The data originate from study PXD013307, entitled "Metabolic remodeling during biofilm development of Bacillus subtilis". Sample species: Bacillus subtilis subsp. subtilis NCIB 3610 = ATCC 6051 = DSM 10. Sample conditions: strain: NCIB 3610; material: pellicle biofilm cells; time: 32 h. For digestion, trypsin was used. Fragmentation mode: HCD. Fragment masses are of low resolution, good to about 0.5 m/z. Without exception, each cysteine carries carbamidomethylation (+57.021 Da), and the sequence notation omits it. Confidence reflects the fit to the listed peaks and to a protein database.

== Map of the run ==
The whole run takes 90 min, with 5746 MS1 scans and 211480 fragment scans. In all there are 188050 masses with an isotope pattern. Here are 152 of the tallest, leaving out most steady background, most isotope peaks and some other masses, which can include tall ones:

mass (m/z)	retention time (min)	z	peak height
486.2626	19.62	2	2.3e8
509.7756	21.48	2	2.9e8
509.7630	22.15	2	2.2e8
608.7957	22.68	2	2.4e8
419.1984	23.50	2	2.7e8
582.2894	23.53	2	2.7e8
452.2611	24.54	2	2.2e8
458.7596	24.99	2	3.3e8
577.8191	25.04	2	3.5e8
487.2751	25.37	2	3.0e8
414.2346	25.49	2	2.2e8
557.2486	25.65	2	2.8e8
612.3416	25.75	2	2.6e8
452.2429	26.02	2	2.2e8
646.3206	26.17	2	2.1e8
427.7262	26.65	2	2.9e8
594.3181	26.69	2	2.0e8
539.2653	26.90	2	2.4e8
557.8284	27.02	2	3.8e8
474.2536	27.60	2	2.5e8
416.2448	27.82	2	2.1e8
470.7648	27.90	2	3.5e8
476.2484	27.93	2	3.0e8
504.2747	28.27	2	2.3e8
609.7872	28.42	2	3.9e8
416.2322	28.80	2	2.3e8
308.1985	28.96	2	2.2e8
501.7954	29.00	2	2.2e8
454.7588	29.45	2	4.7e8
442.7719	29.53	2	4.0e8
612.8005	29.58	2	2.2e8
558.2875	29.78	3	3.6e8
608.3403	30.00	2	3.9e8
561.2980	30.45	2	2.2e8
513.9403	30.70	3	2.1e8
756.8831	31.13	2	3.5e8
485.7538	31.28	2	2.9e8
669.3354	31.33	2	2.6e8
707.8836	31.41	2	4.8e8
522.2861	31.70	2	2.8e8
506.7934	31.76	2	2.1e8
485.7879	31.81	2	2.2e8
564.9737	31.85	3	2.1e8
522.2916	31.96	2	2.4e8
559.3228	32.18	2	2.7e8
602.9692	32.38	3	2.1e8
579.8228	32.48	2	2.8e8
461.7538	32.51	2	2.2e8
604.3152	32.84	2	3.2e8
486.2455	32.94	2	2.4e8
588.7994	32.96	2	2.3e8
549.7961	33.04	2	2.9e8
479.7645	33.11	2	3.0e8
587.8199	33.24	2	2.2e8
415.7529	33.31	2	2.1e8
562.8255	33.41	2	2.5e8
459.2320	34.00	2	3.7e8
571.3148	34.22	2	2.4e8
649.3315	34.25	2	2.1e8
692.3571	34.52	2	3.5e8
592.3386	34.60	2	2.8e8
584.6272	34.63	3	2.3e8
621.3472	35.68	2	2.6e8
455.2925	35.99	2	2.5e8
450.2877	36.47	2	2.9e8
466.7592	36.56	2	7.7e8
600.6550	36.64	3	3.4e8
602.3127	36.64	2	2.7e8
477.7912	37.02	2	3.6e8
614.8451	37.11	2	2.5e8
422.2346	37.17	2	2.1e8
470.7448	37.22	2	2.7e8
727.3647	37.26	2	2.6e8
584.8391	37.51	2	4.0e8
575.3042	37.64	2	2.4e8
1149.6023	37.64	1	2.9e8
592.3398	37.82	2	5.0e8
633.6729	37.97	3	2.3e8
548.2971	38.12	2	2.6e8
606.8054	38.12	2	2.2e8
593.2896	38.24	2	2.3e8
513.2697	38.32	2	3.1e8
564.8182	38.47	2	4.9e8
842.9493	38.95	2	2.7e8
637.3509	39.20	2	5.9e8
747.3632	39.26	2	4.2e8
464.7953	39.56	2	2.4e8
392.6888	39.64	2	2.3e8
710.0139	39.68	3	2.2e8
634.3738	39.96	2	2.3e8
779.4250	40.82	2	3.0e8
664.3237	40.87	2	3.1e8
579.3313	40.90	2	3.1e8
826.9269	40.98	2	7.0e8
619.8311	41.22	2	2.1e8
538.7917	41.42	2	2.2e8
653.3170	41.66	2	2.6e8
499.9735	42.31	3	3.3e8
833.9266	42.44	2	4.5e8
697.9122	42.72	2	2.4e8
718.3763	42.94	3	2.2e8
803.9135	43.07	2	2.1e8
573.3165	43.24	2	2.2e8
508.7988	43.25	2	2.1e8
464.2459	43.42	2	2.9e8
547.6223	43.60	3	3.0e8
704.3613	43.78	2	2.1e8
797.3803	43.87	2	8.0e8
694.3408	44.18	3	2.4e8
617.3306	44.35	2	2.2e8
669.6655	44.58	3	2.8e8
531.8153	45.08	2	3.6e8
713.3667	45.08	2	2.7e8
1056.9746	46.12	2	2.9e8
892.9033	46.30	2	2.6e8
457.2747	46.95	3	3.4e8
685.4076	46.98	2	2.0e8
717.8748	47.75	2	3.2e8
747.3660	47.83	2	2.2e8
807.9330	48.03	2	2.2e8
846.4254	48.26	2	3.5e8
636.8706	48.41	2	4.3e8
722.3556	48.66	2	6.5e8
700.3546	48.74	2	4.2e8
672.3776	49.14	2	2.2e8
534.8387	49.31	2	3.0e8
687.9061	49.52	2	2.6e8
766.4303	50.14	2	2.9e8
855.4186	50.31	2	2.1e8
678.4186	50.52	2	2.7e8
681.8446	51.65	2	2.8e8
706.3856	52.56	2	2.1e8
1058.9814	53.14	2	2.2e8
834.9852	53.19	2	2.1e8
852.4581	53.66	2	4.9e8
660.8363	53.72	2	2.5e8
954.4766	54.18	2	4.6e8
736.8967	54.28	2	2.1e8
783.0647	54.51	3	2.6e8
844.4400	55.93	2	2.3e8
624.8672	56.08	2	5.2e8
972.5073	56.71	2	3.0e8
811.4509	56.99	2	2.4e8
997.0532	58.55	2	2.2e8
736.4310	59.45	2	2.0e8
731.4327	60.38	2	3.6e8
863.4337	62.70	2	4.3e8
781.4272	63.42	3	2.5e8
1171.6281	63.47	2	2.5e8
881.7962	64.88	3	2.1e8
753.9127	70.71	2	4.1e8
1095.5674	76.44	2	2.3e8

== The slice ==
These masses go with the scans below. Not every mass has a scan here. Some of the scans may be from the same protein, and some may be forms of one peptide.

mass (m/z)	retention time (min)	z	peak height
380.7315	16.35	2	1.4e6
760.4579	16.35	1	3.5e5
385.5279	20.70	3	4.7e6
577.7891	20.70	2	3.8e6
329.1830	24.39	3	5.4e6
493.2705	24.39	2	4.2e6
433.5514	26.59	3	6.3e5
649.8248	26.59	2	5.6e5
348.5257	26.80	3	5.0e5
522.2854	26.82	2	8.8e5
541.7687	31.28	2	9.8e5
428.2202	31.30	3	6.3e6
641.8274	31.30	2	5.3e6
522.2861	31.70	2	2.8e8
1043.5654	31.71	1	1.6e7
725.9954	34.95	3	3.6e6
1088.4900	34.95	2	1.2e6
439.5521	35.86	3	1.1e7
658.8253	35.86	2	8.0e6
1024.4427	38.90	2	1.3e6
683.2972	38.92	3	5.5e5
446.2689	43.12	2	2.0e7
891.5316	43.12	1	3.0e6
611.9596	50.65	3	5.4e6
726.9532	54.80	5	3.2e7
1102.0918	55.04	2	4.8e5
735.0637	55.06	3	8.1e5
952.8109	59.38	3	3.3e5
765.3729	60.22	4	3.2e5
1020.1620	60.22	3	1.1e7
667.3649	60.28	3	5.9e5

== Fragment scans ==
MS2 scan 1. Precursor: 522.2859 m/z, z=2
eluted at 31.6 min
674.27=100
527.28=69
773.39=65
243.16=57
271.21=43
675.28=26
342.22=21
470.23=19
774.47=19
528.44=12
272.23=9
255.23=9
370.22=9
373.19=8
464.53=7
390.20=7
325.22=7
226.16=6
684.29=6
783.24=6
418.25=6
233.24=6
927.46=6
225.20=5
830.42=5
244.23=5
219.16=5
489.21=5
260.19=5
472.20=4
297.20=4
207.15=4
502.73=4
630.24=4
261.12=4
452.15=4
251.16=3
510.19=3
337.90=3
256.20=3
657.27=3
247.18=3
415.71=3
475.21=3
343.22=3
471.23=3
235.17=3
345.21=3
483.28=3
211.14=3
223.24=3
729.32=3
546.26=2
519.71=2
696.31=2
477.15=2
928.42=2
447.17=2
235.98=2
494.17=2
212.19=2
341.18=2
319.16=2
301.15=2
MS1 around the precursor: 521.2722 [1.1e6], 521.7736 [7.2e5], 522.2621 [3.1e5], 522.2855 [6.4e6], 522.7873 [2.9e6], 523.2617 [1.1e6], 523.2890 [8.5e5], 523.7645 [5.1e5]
Suggested sequence: GGGVVFGPTPR
Reliability: 0.99
Source protein: Large ribosomal subunit protein uL4 (rplD, P42921)
Peak labels:
m/z 243.16: a4
m/z 255.23: y5-H2O++ or y2-NH3
m/z 271.21: b4
m/z 342.22: a5
m/z 370.22: b5
m/z 373.19: y3
m/z 470.23: y4
m/z 471.23: y4 isotope
m/z 489.21: a6
m/z 527.28: y5
m/z 528.44: y5 isotope
m/z 546.26: a7
m/z 657.27: y6-NH3
m/z 674.27: y6
m/z 675.28: y6 isotope
m/z 773.39: y7
m/z 774.47: y7 isotope

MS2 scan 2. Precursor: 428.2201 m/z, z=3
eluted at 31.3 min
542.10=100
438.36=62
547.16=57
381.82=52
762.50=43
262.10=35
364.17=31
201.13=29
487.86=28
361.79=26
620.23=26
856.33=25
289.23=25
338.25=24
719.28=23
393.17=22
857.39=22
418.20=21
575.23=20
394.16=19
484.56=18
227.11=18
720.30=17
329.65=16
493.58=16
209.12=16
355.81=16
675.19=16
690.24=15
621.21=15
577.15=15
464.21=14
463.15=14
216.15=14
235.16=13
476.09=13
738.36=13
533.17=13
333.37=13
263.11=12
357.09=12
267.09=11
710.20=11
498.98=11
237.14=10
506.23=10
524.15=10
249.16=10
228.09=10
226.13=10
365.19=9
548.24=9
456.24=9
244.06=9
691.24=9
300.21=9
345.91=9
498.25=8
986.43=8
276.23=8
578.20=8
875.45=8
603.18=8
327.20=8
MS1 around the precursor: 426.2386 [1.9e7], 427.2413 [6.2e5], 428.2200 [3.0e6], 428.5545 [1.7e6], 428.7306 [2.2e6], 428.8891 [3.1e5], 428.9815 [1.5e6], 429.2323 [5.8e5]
Suggested sequence: SLPEHVNLMDK
Reliability: 0.99
Source protein: Uncharacterized protein YwhD (ywhD, P70996)
Peak labels:
m/z 201.13: b2
m/z 244.06: y2-H2O
m/z 262.10: y2
m/z 393.17: y3
m/z 506.23: y4
m/z 542.10: y9++
m/z 603.18: y5-NH3
m/z 620.23: y5
m/z 719.28: y6
m/z 856.33: y7

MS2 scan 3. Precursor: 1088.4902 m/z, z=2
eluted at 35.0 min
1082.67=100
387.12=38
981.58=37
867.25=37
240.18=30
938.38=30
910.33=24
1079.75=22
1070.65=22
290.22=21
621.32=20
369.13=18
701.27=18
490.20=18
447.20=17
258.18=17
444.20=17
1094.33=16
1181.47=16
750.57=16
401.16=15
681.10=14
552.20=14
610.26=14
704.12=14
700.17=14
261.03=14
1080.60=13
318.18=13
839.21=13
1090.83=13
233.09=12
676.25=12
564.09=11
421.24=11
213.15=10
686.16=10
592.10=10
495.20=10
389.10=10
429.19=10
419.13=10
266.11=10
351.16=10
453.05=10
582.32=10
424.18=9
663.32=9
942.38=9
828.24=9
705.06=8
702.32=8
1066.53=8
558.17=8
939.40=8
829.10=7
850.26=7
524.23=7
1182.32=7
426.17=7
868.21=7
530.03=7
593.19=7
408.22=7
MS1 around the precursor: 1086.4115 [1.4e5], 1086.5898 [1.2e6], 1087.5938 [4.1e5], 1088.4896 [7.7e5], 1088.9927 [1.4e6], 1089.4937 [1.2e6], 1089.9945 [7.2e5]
Suggested sequence: KEEGPYYAGVTACEMTVDR
Reliability: 0.99
Source protein: Uncharacterized protein YwhD (ywhD, P70996)
Peak labels:
m/z 240.18: b2-H2O
m/z 258.18: b2
m/z 290.22: y2
m/z 369.13: b3-H2O
m/z 387.12: b3
m/z 389.10: y3
m/z 426.17: b4-H2O
m/z 444.20: b4
m/z 490.20: y4
m/z 524.23: b5-NH3
m/z 621.32: y5
m/z 676.25: a6
m/z 686.16: b6-H2O
m/z 704.12: b6
m/z 839.21: a7
m/z 850.26: b7-NH3
m/z 867.25: b7
m/z 868.21: b7 isotope
m/z 910.33: y7
m/z 938.38: b8
m/z 939.40: b8 isotope
m/z 981.58: y8
m/z 1066.53: a10
m/z 1079.75: precursor-H2O++
m/z 1082.67: y9
m/z 1094.33: b10
m/z 1181.47: y10
m/z 1182.32: y10 isotope

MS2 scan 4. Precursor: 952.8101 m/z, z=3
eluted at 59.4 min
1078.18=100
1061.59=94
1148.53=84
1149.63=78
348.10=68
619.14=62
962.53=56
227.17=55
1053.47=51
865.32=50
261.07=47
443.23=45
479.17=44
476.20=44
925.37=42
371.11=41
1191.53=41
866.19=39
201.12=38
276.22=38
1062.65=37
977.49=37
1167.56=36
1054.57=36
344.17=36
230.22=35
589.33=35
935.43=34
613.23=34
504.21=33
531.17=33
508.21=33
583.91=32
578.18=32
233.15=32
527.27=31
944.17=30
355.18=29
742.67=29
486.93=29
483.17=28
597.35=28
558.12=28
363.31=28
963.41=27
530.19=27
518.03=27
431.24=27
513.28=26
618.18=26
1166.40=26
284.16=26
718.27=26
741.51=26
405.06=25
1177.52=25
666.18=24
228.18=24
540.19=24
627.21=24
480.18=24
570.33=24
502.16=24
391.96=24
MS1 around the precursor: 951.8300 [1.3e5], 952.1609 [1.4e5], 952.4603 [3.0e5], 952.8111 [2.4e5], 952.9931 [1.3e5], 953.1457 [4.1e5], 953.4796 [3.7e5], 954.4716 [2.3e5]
Suggested sequence: PTDGHGGFGVGALSLDNISPVFVDVEEK
Reliability: 0.99
Source protein: Uncharacterized protein YwhD (ywhD, P70996)
Peak labels:
m/z 276.22: y2
m/z 371.11: b4
m/z 405.06: y3
m/z 504.21: y4
m/z 508.21: b5
m/z 527.27: b12++
m/z 583.91: b13++
m/z 618.18: b14-H2O++
m/z 619.14: y5
m/z 627.21: b14++
m/z 718.27: y6
m/z 741.51: b16++
m/z 865.32: y7
m/z 925.37: b10
m/z 1053.47: b12
m/z 1054.57: b12 isotope
m/z 1061.59: y9
m/z 1062.65: y9 isotope
m/z 1148.53: y10
m/z 1177.52: b24++

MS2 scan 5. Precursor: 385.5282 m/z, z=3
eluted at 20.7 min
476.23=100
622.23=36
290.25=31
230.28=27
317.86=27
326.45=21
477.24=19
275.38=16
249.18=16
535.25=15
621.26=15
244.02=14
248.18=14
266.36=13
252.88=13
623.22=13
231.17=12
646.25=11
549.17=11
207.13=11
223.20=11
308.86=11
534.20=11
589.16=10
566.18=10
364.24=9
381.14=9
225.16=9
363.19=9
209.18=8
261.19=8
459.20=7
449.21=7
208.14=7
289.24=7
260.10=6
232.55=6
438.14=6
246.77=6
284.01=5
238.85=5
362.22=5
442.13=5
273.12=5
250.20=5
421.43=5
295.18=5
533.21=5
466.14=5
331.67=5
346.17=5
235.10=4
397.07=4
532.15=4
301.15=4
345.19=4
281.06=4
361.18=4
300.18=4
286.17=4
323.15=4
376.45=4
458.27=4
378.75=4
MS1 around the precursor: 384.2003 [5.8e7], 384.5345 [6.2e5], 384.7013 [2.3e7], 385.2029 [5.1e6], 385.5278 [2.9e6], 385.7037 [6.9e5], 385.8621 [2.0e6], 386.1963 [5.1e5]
Suggested sequence: KHDQGLWDR
Reliability: 0.98
Source protein: Uncharacterized protein YwhD (ywhD, P70996)
Peak labels:
m/z 248.18: b2-H2O
m/z 249.18: b2-NH3
m/z 290.25: y2
m/z 363.19: b3-H2O
m/z 381.14: b3
m/z 476.23: y3
m/z 477.24: y3 isotope
m/z 566.18: b5
m/z 589.16: y4
m/z 646.25: y5

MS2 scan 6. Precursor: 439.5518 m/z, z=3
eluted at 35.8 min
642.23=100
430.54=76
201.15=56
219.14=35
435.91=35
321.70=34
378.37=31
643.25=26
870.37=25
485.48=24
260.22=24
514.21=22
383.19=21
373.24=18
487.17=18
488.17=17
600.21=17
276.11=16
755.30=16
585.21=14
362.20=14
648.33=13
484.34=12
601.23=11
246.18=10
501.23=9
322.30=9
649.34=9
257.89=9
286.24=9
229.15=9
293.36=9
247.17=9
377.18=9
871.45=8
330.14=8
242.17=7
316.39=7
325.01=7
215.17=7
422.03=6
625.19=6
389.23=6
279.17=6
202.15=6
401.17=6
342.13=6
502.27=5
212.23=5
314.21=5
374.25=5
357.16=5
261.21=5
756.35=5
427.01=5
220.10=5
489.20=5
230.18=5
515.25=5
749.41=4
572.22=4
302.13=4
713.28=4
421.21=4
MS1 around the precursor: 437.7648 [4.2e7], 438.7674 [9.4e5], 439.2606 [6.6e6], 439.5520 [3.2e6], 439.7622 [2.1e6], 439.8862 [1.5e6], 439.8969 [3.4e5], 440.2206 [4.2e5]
Suggested sequence: EAFVDIGAMHAR
Reliability: 0.99
Source protein: Uncharacterized protein YwhD (ywhD, P70996)
Peak labels:
m/z 201.15: b2
m/z 246.18: y2
m/z 293.36: y5++
m/z 321.70: y6++
m/z 330.14: b3-H2O
m/z 378.37: y7++
m/z 383.19: y3
m/z 435.91: y8++
m/z 485.48: y9++
m/z 514.21: y4
m/z 515.25: y4 isotope
m/z 585.21: y5
m/z 625.19: y6-NH3
m/z 642.23: y6
m/z 643.25: y6 isotope
m/z 755.30: y7
m/z 756.35: y7 isotope
m/z 870.37: y8
m/z 871.45: y8 isotope

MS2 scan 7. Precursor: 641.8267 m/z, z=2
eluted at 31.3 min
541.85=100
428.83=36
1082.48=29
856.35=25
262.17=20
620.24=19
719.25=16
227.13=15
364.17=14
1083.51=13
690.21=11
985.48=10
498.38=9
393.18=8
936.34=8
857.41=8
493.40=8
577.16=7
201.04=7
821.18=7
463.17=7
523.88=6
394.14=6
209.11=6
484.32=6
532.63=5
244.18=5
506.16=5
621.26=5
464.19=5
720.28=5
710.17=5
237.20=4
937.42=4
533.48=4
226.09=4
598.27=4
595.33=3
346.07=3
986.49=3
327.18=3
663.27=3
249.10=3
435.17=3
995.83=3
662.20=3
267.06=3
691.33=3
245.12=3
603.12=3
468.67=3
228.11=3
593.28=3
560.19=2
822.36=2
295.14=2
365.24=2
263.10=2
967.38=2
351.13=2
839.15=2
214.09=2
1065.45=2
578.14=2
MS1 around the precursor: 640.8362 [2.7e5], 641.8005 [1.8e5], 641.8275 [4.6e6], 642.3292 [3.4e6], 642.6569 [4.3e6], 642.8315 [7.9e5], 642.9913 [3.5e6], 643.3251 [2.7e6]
The same neutral mass as scan 2, at another charge and at about the same time. Shared peaks include that scan's b2, y2, y3, y4, y5, y6, y7 and y9++.
Suggested sequence: SLPEHVNLMDK
Reliability: 0.99
Source protein: Uncharacterized protein YwhD (ywhD, P70996)
Peak labels:
m/z 201.04: b2
m/z 262.17: y2
m/z 393.18: y3
m/z 428.83: y7++
m/z 506.16: y4
m/z 541.85: y9++
m/z 598.27: y10++
m/z 620.24: y5
m/z 621.26: y5 isotope
m/z 663.27: b6
m/z 719.25: y6
m/z 720.28: y6 isotope
m/z 856.35: y7
m/z 857.41: y7 isotope
m/z 967.38: y8-H2O
m/z 985.48: y8
m/z 986.49: y8 isotope
m/z 1065.45: y9-NH3
m/z 1082.48: y9
m/z 1083.51: y9 isotope

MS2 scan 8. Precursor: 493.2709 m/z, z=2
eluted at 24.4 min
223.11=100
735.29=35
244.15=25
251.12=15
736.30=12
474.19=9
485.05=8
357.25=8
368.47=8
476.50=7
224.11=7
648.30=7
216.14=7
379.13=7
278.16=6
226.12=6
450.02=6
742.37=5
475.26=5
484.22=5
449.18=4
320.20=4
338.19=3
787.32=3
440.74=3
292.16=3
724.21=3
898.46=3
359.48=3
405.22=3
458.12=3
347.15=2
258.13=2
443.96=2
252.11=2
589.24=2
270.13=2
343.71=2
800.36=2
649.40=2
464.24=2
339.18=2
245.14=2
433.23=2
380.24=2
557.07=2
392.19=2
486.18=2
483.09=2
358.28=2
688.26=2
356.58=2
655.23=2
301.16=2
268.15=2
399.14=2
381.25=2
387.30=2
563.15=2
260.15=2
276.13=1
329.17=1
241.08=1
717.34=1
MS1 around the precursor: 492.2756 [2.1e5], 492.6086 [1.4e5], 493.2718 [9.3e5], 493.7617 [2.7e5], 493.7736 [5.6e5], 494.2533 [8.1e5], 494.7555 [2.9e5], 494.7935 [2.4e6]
Suggested sequence: SYSYKLPK
Reliability: 0.99
Source protein: Large ribosomal subunit protein uL4 (rplD, P42921)
Peak labels:
m/z 223.11: a2
m/z 226.12: y2-H2O
m/z 244.15: y2
m/z 251.12: b2
m/z 320.20: b3-H2O
m/z 338.19: b3
m/z 357.25: y3
m/z 358.28: y3 isotope
m/z 485.05: precursor-NH3++
m/z 648.30: y5
m/z 649.40: y5 isotope
m/z 735.29: y6
m/z 736.30: y6 isotope
m/z 742.37: b6
m/z 898.46: y7

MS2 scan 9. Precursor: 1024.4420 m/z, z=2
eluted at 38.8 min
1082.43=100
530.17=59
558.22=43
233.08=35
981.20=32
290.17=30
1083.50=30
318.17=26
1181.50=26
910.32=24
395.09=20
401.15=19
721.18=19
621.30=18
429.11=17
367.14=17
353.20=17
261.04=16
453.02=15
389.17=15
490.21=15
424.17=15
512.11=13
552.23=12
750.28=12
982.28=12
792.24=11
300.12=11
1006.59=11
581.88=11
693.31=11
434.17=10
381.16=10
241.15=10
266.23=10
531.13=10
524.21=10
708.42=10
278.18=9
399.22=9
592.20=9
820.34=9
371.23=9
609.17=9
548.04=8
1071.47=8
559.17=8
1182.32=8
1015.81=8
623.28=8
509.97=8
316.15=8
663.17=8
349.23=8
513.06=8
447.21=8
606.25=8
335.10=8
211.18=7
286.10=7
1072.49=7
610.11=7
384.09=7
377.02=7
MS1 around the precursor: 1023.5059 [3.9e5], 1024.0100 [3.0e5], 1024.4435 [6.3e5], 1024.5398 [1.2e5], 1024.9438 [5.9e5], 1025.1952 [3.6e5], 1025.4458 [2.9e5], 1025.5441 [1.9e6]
Compared with scan 3, this peptide measures about 128.10 Da lighter. Shared peaks include that scan's y2, y3, y4, y5, y7, y8, y9 and y10. Shifted by that mass: scan 3's b4 to 316.15 (b3 here).
Suggested sequence: EEGPYYAGVTACEMTVDR
Reliability: 0.99
Source protein: Uncharacterized protein YwhD (ywhD, P70996)
Peak labels:
m/z 290.17: y2
m/z 316.15: b3
m/z 389.17: y3
m/z 395.09: b4-H2O
m/z 490.21: y4
m/z 558.22: b5-H2O
m/z 559.17: b5-H2O isotope
m/z 621.30: y5
m/z 721.18: b6-H2O
m/z 750.28: y6
m/z 792.24: b7-H2O
m/z 910.32: y7
m/z 981.20: y8
m/z 982.28: y8 isotope
m/z 1082.43: y9
m/z 1083.50: y9 isotope
m/z 1181.50: y10
m/z 1182.32: y10 isotope

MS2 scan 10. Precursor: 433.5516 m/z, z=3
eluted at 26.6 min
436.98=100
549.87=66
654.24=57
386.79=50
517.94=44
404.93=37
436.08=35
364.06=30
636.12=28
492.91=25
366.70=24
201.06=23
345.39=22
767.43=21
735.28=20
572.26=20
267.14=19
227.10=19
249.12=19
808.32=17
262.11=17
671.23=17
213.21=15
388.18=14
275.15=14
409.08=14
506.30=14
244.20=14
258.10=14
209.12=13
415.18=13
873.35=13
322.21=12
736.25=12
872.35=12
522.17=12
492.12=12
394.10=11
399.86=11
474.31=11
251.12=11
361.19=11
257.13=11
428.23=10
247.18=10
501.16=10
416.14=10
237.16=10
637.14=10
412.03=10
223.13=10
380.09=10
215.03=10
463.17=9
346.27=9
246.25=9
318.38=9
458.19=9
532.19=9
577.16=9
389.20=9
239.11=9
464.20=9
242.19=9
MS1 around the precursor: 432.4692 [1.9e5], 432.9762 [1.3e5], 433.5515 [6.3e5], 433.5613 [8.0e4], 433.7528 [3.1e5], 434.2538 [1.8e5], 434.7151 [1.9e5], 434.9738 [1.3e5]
Relative to scan 7, the neutral mass is about 15.99 Da heavier. Recurring here: scan 7's b2 and y2. Shifted by that mass: that scan's y3 to 409.08, y4 to 522.17, y5 to 636.12, y6 to 735.28, y7 to 872.35.
Suggested sequence: SLPEHVNLM[Oxidation]DK
Reliability: 0.99
Source protein: Uncharacterized protein YwhD (ywhD, P70996)
Peak labels:
m/z 201.06: b2
m/z 262.11: y2
m/z 404.93: y10+++
m/z 409.08: y3
m/z 436.98: y7++
m/z 501.16: y8++
m/z 522.17: y4
m/z 549.87: y9++
m/z 636.12: y5
m/z 637.14: y5 isotope
m/z 735.28: y6
m/z 736.25: y6 isotope
m/z 872.35: y7

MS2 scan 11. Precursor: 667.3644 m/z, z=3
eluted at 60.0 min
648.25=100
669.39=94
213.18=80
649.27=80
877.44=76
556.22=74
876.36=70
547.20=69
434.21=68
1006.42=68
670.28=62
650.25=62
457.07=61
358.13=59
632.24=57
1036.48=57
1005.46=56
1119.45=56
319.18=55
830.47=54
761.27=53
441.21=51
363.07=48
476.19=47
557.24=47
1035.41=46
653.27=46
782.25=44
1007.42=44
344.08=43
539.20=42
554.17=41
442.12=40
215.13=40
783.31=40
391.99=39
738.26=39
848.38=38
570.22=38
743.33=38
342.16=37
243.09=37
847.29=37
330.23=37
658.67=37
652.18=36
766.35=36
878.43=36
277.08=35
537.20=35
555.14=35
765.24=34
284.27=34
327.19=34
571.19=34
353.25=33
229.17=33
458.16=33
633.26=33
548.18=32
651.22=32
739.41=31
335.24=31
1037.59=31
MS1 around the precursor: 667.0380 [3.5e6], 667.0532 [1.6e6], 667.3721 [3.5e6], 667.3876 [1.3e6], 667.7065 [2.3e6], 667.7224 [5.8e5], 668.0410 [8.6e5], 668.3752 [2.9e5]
Suggested sequence: VIDNN[Deamidated]IIVLEDLTLDTAK
Reliability: 0.20
Could also be: VIDN[Deamidated]NIIVLEDLTLDTAK, probability 0.20; VIDNNIIVLEDLTLDTAK selected as M+1, probability 0.05
Source protein: Large ribosomal subunit protein uL4 (rplD, P42921), if the peptide is right
Peak labels (top candidate):
m/z 213.18: b2
m/z 319.18: y3
m/z 434.21: y4
m/z 547.20: y5
m/z 548.18: y5 isotope
m/z 648.25: y6
m/z 761.27: y7
m/z 876.36: y8
m/z 1005.46: y9

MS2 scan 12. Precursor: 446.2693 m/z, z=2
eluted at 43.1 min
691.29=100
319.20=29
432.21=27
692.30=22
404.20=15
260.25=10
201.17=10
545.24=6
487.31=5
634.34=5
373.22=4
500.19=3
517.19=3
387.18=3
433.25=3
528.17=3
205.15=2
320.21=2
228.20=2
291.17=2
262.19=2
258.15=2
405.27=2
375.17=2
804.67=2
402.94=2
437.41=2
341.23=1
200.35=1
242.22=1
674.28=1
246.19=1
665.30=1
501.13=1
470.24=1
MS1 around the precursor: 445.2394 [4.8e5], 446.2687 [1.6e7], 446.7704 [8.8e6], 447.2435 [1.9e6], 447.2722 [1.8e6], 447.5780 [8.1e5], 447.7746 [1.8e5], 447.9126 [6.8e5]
Suggested sequence: SIGFNIIK
Reliability: 0.99
Source protein: Uncharacterized protein YwhD (ywhD, P70996)
Peak labels:
m/z 201.17: b2
m/z 260.25: y2
m/z 373.22: y3
m/z 387.18: b4-H2O
m/z 487.31: y4
m/z 634.34: y5
m/z 691.29: y6
m/z 692.30: y6 isotope

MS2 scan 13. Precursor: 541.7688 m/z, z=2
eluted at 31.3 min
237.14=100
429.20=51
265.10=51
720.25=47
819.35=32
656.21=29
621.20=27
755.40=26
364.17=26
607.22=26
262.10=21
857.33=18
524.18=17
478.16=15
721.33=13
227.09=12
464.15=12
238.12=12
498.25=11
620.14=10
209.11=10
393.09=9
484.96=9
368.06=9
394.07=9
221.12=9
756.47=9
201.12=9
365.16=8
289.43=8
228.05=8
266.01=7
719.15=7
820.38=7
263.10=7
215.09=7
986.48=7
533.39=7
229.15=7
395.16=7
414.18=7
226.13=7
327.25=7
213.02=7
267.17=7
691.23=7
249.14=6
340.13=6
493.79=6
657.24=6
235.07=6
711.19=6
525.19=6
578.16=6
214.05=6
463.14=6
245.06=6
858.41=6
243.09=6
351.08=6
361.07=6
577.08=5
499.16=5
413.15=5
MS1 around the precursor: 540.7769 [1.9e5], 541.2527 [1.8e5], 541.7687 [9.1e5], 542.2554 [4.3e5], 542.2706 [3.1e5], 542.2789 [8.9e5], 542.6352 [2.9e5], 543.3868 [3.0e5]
Relative to scan 2, the neutral mass is about 200.12 Da lighter. The two peak together, so the shorter may have broken off the longer in the ion source. Recurring here: that scan's y2, y3 and y5.
Suggested sequence: PEHVNLMDK
Reliability: 0.98
Source protein: Uncharacterized protein YwhD (ywhD, P70996)
Peak labels:
m/z 209.11: b2-H2O
m/z 227.09: b2
m/z 262.10: y2
m/z 364.17: b3
m/z 365.16: b3 isotope
m/z 393.09: y3
m/z 429.20: y7++
m/z 463.14: b4
m/z 620.14: y5

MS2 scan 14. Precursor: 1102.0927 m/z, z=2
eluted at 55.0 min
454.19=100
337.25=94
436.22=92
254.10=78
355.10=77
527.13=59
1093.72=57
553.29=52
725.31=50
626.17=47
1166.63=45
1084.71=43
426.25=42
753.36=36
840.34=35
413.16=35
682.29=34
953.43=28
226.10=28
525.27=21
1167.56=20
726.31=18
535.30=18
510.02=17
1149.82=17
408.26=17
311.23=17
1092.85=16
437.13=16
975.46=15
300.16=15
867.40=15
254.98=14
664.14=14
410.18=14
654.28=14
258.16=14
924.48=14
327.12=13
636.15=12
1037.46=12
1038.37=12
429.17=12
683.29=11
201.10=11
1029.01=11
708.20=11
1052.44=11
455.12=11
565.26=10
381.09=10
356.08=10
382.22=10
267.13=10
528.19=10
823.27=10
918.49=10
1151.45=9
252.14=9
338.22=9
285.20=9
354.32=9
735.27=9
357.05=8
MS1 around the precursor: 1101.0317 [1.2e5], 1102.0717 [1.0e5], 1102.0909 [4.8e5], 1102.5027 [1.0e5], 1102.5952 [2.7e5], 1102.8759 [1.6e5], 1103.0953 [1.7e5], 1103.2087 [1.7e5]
Suggested sequence: PGVTVVEANGINVLDVVNHEK
Reliability: 0.99
Source protein: Large ribosomal subunit protein uL4 (rplD, P42921)
Peak labels:
m/z 226.10: a3
m/z 254.10: b3
m/z 327.12: a4
m/z 355.10: b4
m/z 356.08: b4 isotope
m/z 413.16: y3
m/z 426.25: a5
m/z 436.22: b5-H2O
m/z 437.13: b5-H2O isotope
m/z 454.19: b5
m/z 455.12: b5 isotope
m/z 525.27: a6
m/z 527.13: y4
m/z 528.19: y4 isotope
m/z 535.30: b6-H2O
m/z 553.29: b6
m/z 626.17: y5
m/z 654.28: a7
m/z 682.29: b7
m/z 683.29: b7 isotope
m/z 725.31: y6
m/z 726.31: y6 isotope
m/z 735.27: b8-H2O
m/z 753.36: b8
m/z 840.34: y7
m/z 867.40: b9
m/z 924.48: b10
m/z 953.43: y8
m/z 975.46: y18++
m/z 1037.46: b11
m/z 1052.44: y9
m/z 1151.45: b12
m/z 1166.63: y10
m/z 1167.56: y10 isotope

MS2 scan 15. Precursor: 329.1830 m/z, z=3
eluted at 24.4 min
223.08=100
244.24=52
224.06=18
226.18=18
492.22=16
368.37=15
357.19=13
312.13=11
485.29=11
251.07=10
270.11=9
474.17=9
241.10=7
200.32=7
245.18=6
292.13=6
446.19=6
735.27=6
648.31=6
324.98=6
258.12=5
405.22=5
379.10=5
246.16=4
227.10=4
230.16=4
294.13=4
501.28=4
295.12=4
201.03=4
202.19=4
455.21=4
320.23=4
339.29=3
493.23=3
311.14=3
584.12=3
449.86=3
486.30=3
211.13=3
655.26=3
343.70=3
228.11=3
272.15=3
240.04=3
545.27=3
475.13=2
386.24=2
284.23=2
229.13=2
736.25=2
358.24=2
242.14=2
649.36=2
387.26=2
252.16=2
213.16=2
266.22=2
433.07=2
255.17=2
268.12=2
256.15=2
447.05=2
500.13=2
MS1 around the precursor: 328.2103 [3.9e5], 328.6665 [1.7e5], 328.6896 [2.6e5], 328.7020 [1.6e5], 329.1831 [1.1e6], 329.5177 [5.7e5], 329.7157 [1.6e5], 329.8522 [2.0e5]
Same neutral mass as scan 8, in a different charge state and at about the same time. The peaks in common include scan 8's b2, y2, y3 and y5.
Suggested sequence: SYSYKLPK
Reliability: 0.99
Source protein: Large ribosomal subunit protein uL4 (rplD, P42921)
Peak labels:
m/z 223.08: a2
m/z 226.18: y2-H2O
m/z 244.24: y2
m/z 251.07: b2
m/z 357.19: y3
m/z 358.24: y3 isotope
m/z 368.37: y6++
m/z 485.29: y4
m/z 486.30: y4 isotope
m/z 648.31: y5
m/z 649.36: y5 isotope

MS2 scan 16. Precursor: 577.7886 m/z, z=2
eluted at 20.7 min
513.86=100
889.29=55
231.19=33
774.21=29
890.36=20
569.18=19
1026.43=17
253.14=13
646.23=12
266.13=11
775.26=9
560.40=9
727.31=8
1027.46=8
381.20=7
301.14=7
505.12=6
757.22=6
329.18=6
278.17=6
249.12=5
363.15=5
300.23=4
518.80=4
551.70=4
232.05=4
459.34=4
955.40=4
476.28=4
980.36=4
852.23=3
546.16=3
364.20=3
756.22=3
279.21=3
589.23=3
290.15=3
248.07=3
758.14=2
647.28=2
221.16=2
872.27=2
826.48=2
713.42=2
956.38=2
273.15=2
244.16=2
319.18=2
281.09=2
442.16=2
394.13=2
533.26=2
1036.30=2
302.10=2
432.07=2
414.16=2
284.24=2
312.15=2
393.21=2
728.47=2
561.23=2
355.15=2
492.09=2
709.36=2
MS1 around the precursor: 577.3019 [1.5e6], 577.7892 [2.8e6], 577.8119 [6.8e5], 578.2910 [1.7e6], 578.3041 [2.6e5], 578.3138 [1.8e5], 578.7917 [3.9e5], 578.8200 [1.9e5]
The same neutral mass as scan 5, in a different charge state and at about the same time. Shared peaks include scan 5's b3, y2, y3, y4 and y5.
Suggested sequence: KHDQGLWDR
Reliability: 0.99
Source protein: Uncharacterized protein YwhD (ywhD, P70996)
Peak labels:
m/z 248.07: b2-H2O
m/z 249.12: b2-NH3
m/z 266.13: b2
m/z 273.15: y2-NH3
m/z 290.15: y2
m/z 363.15: b3-H2O
m/z 381.20: b3
m/z 476.28: y3
m/z 513.86: y8++
m/z 589.23: y4
m/z 646.23: y5
m/z 647.28: y5 isotope
m/z 756.22: y6-H2O
m/z 757.22: y6-NH3
m/z 758.14: y6-NH3 isotope
m/z 774.21: y6
m/z 775.26: y6 isotope
m/z 872.27: y7-NH3
m/z 889.29: y7
m/z 890.36: y7 isotope
m/z 980.36: b8
m/z 1026.43: y8
m/z 1027.46: y8 isotope

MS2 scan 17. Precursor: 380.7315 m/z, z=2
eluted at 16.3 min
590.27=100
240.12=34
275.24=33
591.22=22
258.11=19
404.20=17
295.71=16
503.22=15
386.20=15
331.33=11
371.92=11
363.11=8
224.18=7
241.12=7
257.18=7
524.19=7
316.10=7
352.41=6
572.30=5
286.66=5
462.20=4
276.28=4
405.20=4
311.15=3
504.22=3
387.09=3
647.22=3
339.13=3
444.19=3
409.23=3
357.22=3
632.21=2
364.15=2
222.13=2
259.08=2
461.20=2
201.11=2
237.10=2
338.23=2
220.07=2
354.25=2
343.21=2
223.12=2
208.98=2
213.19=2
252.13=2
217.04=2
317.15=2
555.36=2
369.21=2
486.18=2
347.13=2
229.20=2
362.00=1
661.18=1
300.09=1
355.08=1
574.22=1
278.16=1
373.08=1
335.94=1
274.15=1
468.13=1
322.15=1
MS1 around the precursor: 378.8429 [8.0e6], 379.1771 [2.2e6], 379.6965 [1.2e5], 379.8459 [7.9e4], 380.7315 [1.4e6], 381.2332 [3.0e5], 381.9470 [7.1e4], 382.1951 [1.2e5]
Suggested sequence: GLSVEKK
Reliability: 0.99
Source protein: Large ribosomal subunit protein uL4 (rplD, P42921)
Peak labels:
m/z 240.12: b3-H2O
m/z 257.18: y2-H2O
m/z 258.11: b3
m/z 275.24: y2
m/z 295.71: y5++
m/z 339.13: b4-H2O
m/z 357.22: b4
m/z 371.92: precursor-H2O++
m/z 386.20: y3-H2O
m/z 404.20: y3
m/z 405.20: y3 isotope
m/z 503.22: y4
m/z 504.22: y4 isotope
m/z 572.30: y5-H2O
m/z 590.27: y5
m/z 591.22: y5 isotope

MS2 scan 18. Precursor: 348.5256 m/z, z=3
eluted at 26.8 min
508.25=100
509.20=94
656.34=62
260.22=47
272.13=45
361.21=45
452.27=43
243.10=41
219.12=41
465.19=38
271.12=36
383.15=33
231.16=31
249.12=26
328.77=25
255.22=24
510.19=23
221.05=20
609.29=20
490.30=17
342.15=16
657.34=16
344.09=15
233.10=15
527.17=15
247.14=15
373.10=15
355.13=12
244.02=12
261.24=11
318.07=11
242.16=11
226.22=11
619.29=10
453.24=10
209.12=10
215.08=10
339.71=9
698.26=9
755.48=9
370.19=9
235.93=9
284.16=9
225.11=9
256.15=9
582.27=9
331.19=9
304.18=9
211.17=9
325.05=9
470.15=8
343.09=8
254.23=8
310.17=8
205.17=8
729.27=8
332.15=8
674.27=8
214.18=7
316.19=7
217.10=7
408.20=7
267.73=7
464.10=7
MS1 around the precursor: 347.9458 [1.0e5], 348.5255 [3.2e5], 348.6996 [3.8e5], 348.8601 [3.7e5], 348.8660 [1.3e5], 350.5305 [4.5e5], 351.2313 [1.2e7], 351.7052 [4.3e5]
Same neutral mass as scan 1, at another charge, but 5 min earlier. Recurring here: that scan's b4, b5, y3, y4, y5 and y6.
Suggested sequence: GGGVVFGPTPR
Reliability: 0.99
Source protein: Large ribosomal subunit protein uL4 (rplD, P42921)
Peak labels:
m/z 271.12: b4
m/z 272.13: y2
m/z 355.13: y3-H2O
m/z 370.19: b5
m/z 373.10: y3
m/z 465.19: y9++
m/z 470.15: y4
m/z 527.17: y5
m/z 674.27: y6

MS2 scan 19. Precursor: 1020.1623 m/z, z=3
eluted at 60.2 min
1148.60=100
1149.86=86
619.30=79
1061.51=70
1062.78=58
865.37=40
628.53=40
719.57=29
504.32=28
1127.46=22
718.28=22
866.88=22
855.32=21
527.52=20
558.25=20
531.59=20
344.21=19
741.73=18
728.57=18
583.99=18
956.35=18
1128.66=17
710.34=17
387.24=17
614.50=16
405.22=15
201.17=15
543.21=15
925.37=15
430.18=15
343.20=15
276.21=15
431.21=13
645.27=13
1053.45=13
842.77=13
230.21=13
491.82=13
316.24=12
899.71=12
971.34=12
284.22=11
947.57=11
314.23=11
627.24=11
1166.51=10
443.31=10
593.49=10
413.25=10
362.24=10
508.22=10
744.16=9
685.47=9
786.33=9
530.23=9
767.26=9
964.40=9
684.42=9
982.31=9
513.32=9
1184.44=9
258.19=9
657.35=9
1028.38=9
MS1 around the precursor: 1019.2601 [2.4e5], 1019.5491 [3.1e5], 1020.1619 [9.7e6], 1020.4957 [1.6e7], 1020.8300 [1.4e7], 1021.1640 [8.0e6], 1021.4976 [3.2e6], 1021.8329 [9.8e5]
Against scan 4, the neutral mass is about 202.06 Da heavier. Shared peaks include scan 4's y2, y3, y4, y5, y6, y7, y9 and y10. Moved by the same mass, divided by the ion's charge: that scan's b5 to 710.34 (b7 here), b10 to 1127.46 (b12 here), b12++ to 628.53 (b14++ here), b14++ to 728.57 (b16++ here).
Suggested sequence: SDPTDGHGGFGVGALSLDNISPVFVDVEEK
Reliability: 0.99
Source protein: Uncharacterized protein YwhD (ywhD, P70996)
Peak labels:
m/z 258.19: y2-H2O
m/z 276.21: y2
m/z 405.22: y3
m/z 504.32: y4
m/z 619.30: y5
m/z 628.53: b14++
m/z 710.34: b7
m/z 718.28: y6
m/z 728.57: b16++
m/z 767.26: b8
m/z 865.37: y7
m/z 899.71: b19++
m/z 964.40: y8
m/z 971.34: b10
m/z 1028.38: b11
m/z 1061.51: y9
m/z 1127.46: b12
m/z 1128.66: b12 isotope
m/z 1148.60: y10
m/z 1166.51: b13-H2O
m/z 1184.44: b13

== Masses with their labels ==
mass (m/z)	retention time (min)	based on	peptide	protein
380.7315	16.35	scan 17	GLSVEKK	rplD
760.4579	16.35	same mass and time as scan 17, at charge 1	GLSVEKK	rplD
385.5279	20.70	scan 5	KHDQGLWDR	ywhD
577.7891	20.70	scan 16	KHDQGLWDR	ywhD
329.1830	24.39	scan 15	SYSYKLPK	rplD
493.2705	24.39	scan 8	SYSYKLPK	rplD
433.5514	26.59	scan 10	SLPEHVNLM[Oxidation]DK	ywhD
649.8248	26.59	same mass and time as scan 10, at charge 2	SLPEHVNLM[Oxidation]DK	ywhD
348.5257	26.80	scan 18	GGGVVFGPTPR	rplD
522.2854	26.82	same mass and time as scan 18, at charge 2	GGGVVFGPTPR	rplD
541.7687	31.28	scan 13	PEHVNLMDK	ywhD
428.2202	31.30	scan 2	SLPEHVNLMDK	ywhD
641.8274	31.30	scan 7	SLPEHVNLMDK	ywhD
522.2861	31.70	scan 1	GGGVVFGPTPR	rplD
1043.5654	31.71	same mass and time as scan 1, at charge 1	GGGVVFGPTPR	rplD
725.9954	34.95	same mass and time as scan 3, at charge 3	KEEGPYYAGVTACEMTVDR	ywhD
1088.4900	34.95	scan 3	KEEGPYYAGVTACEMTVDR	ywhD
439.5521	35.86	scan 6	EAFVDIGAMHAR	ywhD
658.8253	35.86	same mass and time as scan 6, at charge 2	EAFVDIGAMHAR	ywhD
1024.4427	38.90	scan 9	EEGPYYAGVTACEMTVDR	ywhD
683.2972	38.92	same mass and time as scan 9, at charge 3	EEGPYYAGVTACEMTVDR	ywhD
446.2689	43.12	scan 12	SIGFNIIK	ywhD
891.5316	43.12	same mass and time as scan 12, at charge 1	SIGFNIIK	ywhD
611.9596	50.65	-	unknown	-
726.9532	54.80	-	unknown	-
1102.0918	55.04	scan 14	PGVTVVEANGINVLDVVNHEK	rplD
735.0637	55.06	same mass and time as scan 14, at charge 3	PGVTVVEANGINVLDVVNHEK	rplD
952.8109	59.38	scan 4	PTDGHGGFGVGALSLDNISPVFVDVEEK	ywhD
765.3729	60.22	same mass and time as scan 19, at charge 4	SDPTDGHGGFGVGALSLDNISPVFVDVEEK	ywhD
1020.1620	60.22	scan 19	SDPTDGHGGFGVGALSLDNISPVFVDVEEK	ywhD
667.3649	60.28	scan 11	VIDNN[Deamidated]IIVLEDLTLDTAK (only a guess)	rplD, if the peptide is right

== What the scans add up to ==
- Scans 1, 8, 14, 15, 17 and 18: 4 peptides of Large ribosomal subunit protein uL4 (rplD, P42921). These scans cover residues 85-103, 145-151 and 171-191 of its 207 residues. Scan 11 may belong here too.
- Scans 2, 3, 4, 5, 6, 7, 9, 10, 12, 13, 16 and 19: 9 peptides of Uncharacterized protein YwhD (ywhD, P70996). These scans cover residues 8-57, 89-107, 115-125 and 150-158 of its 172 residues.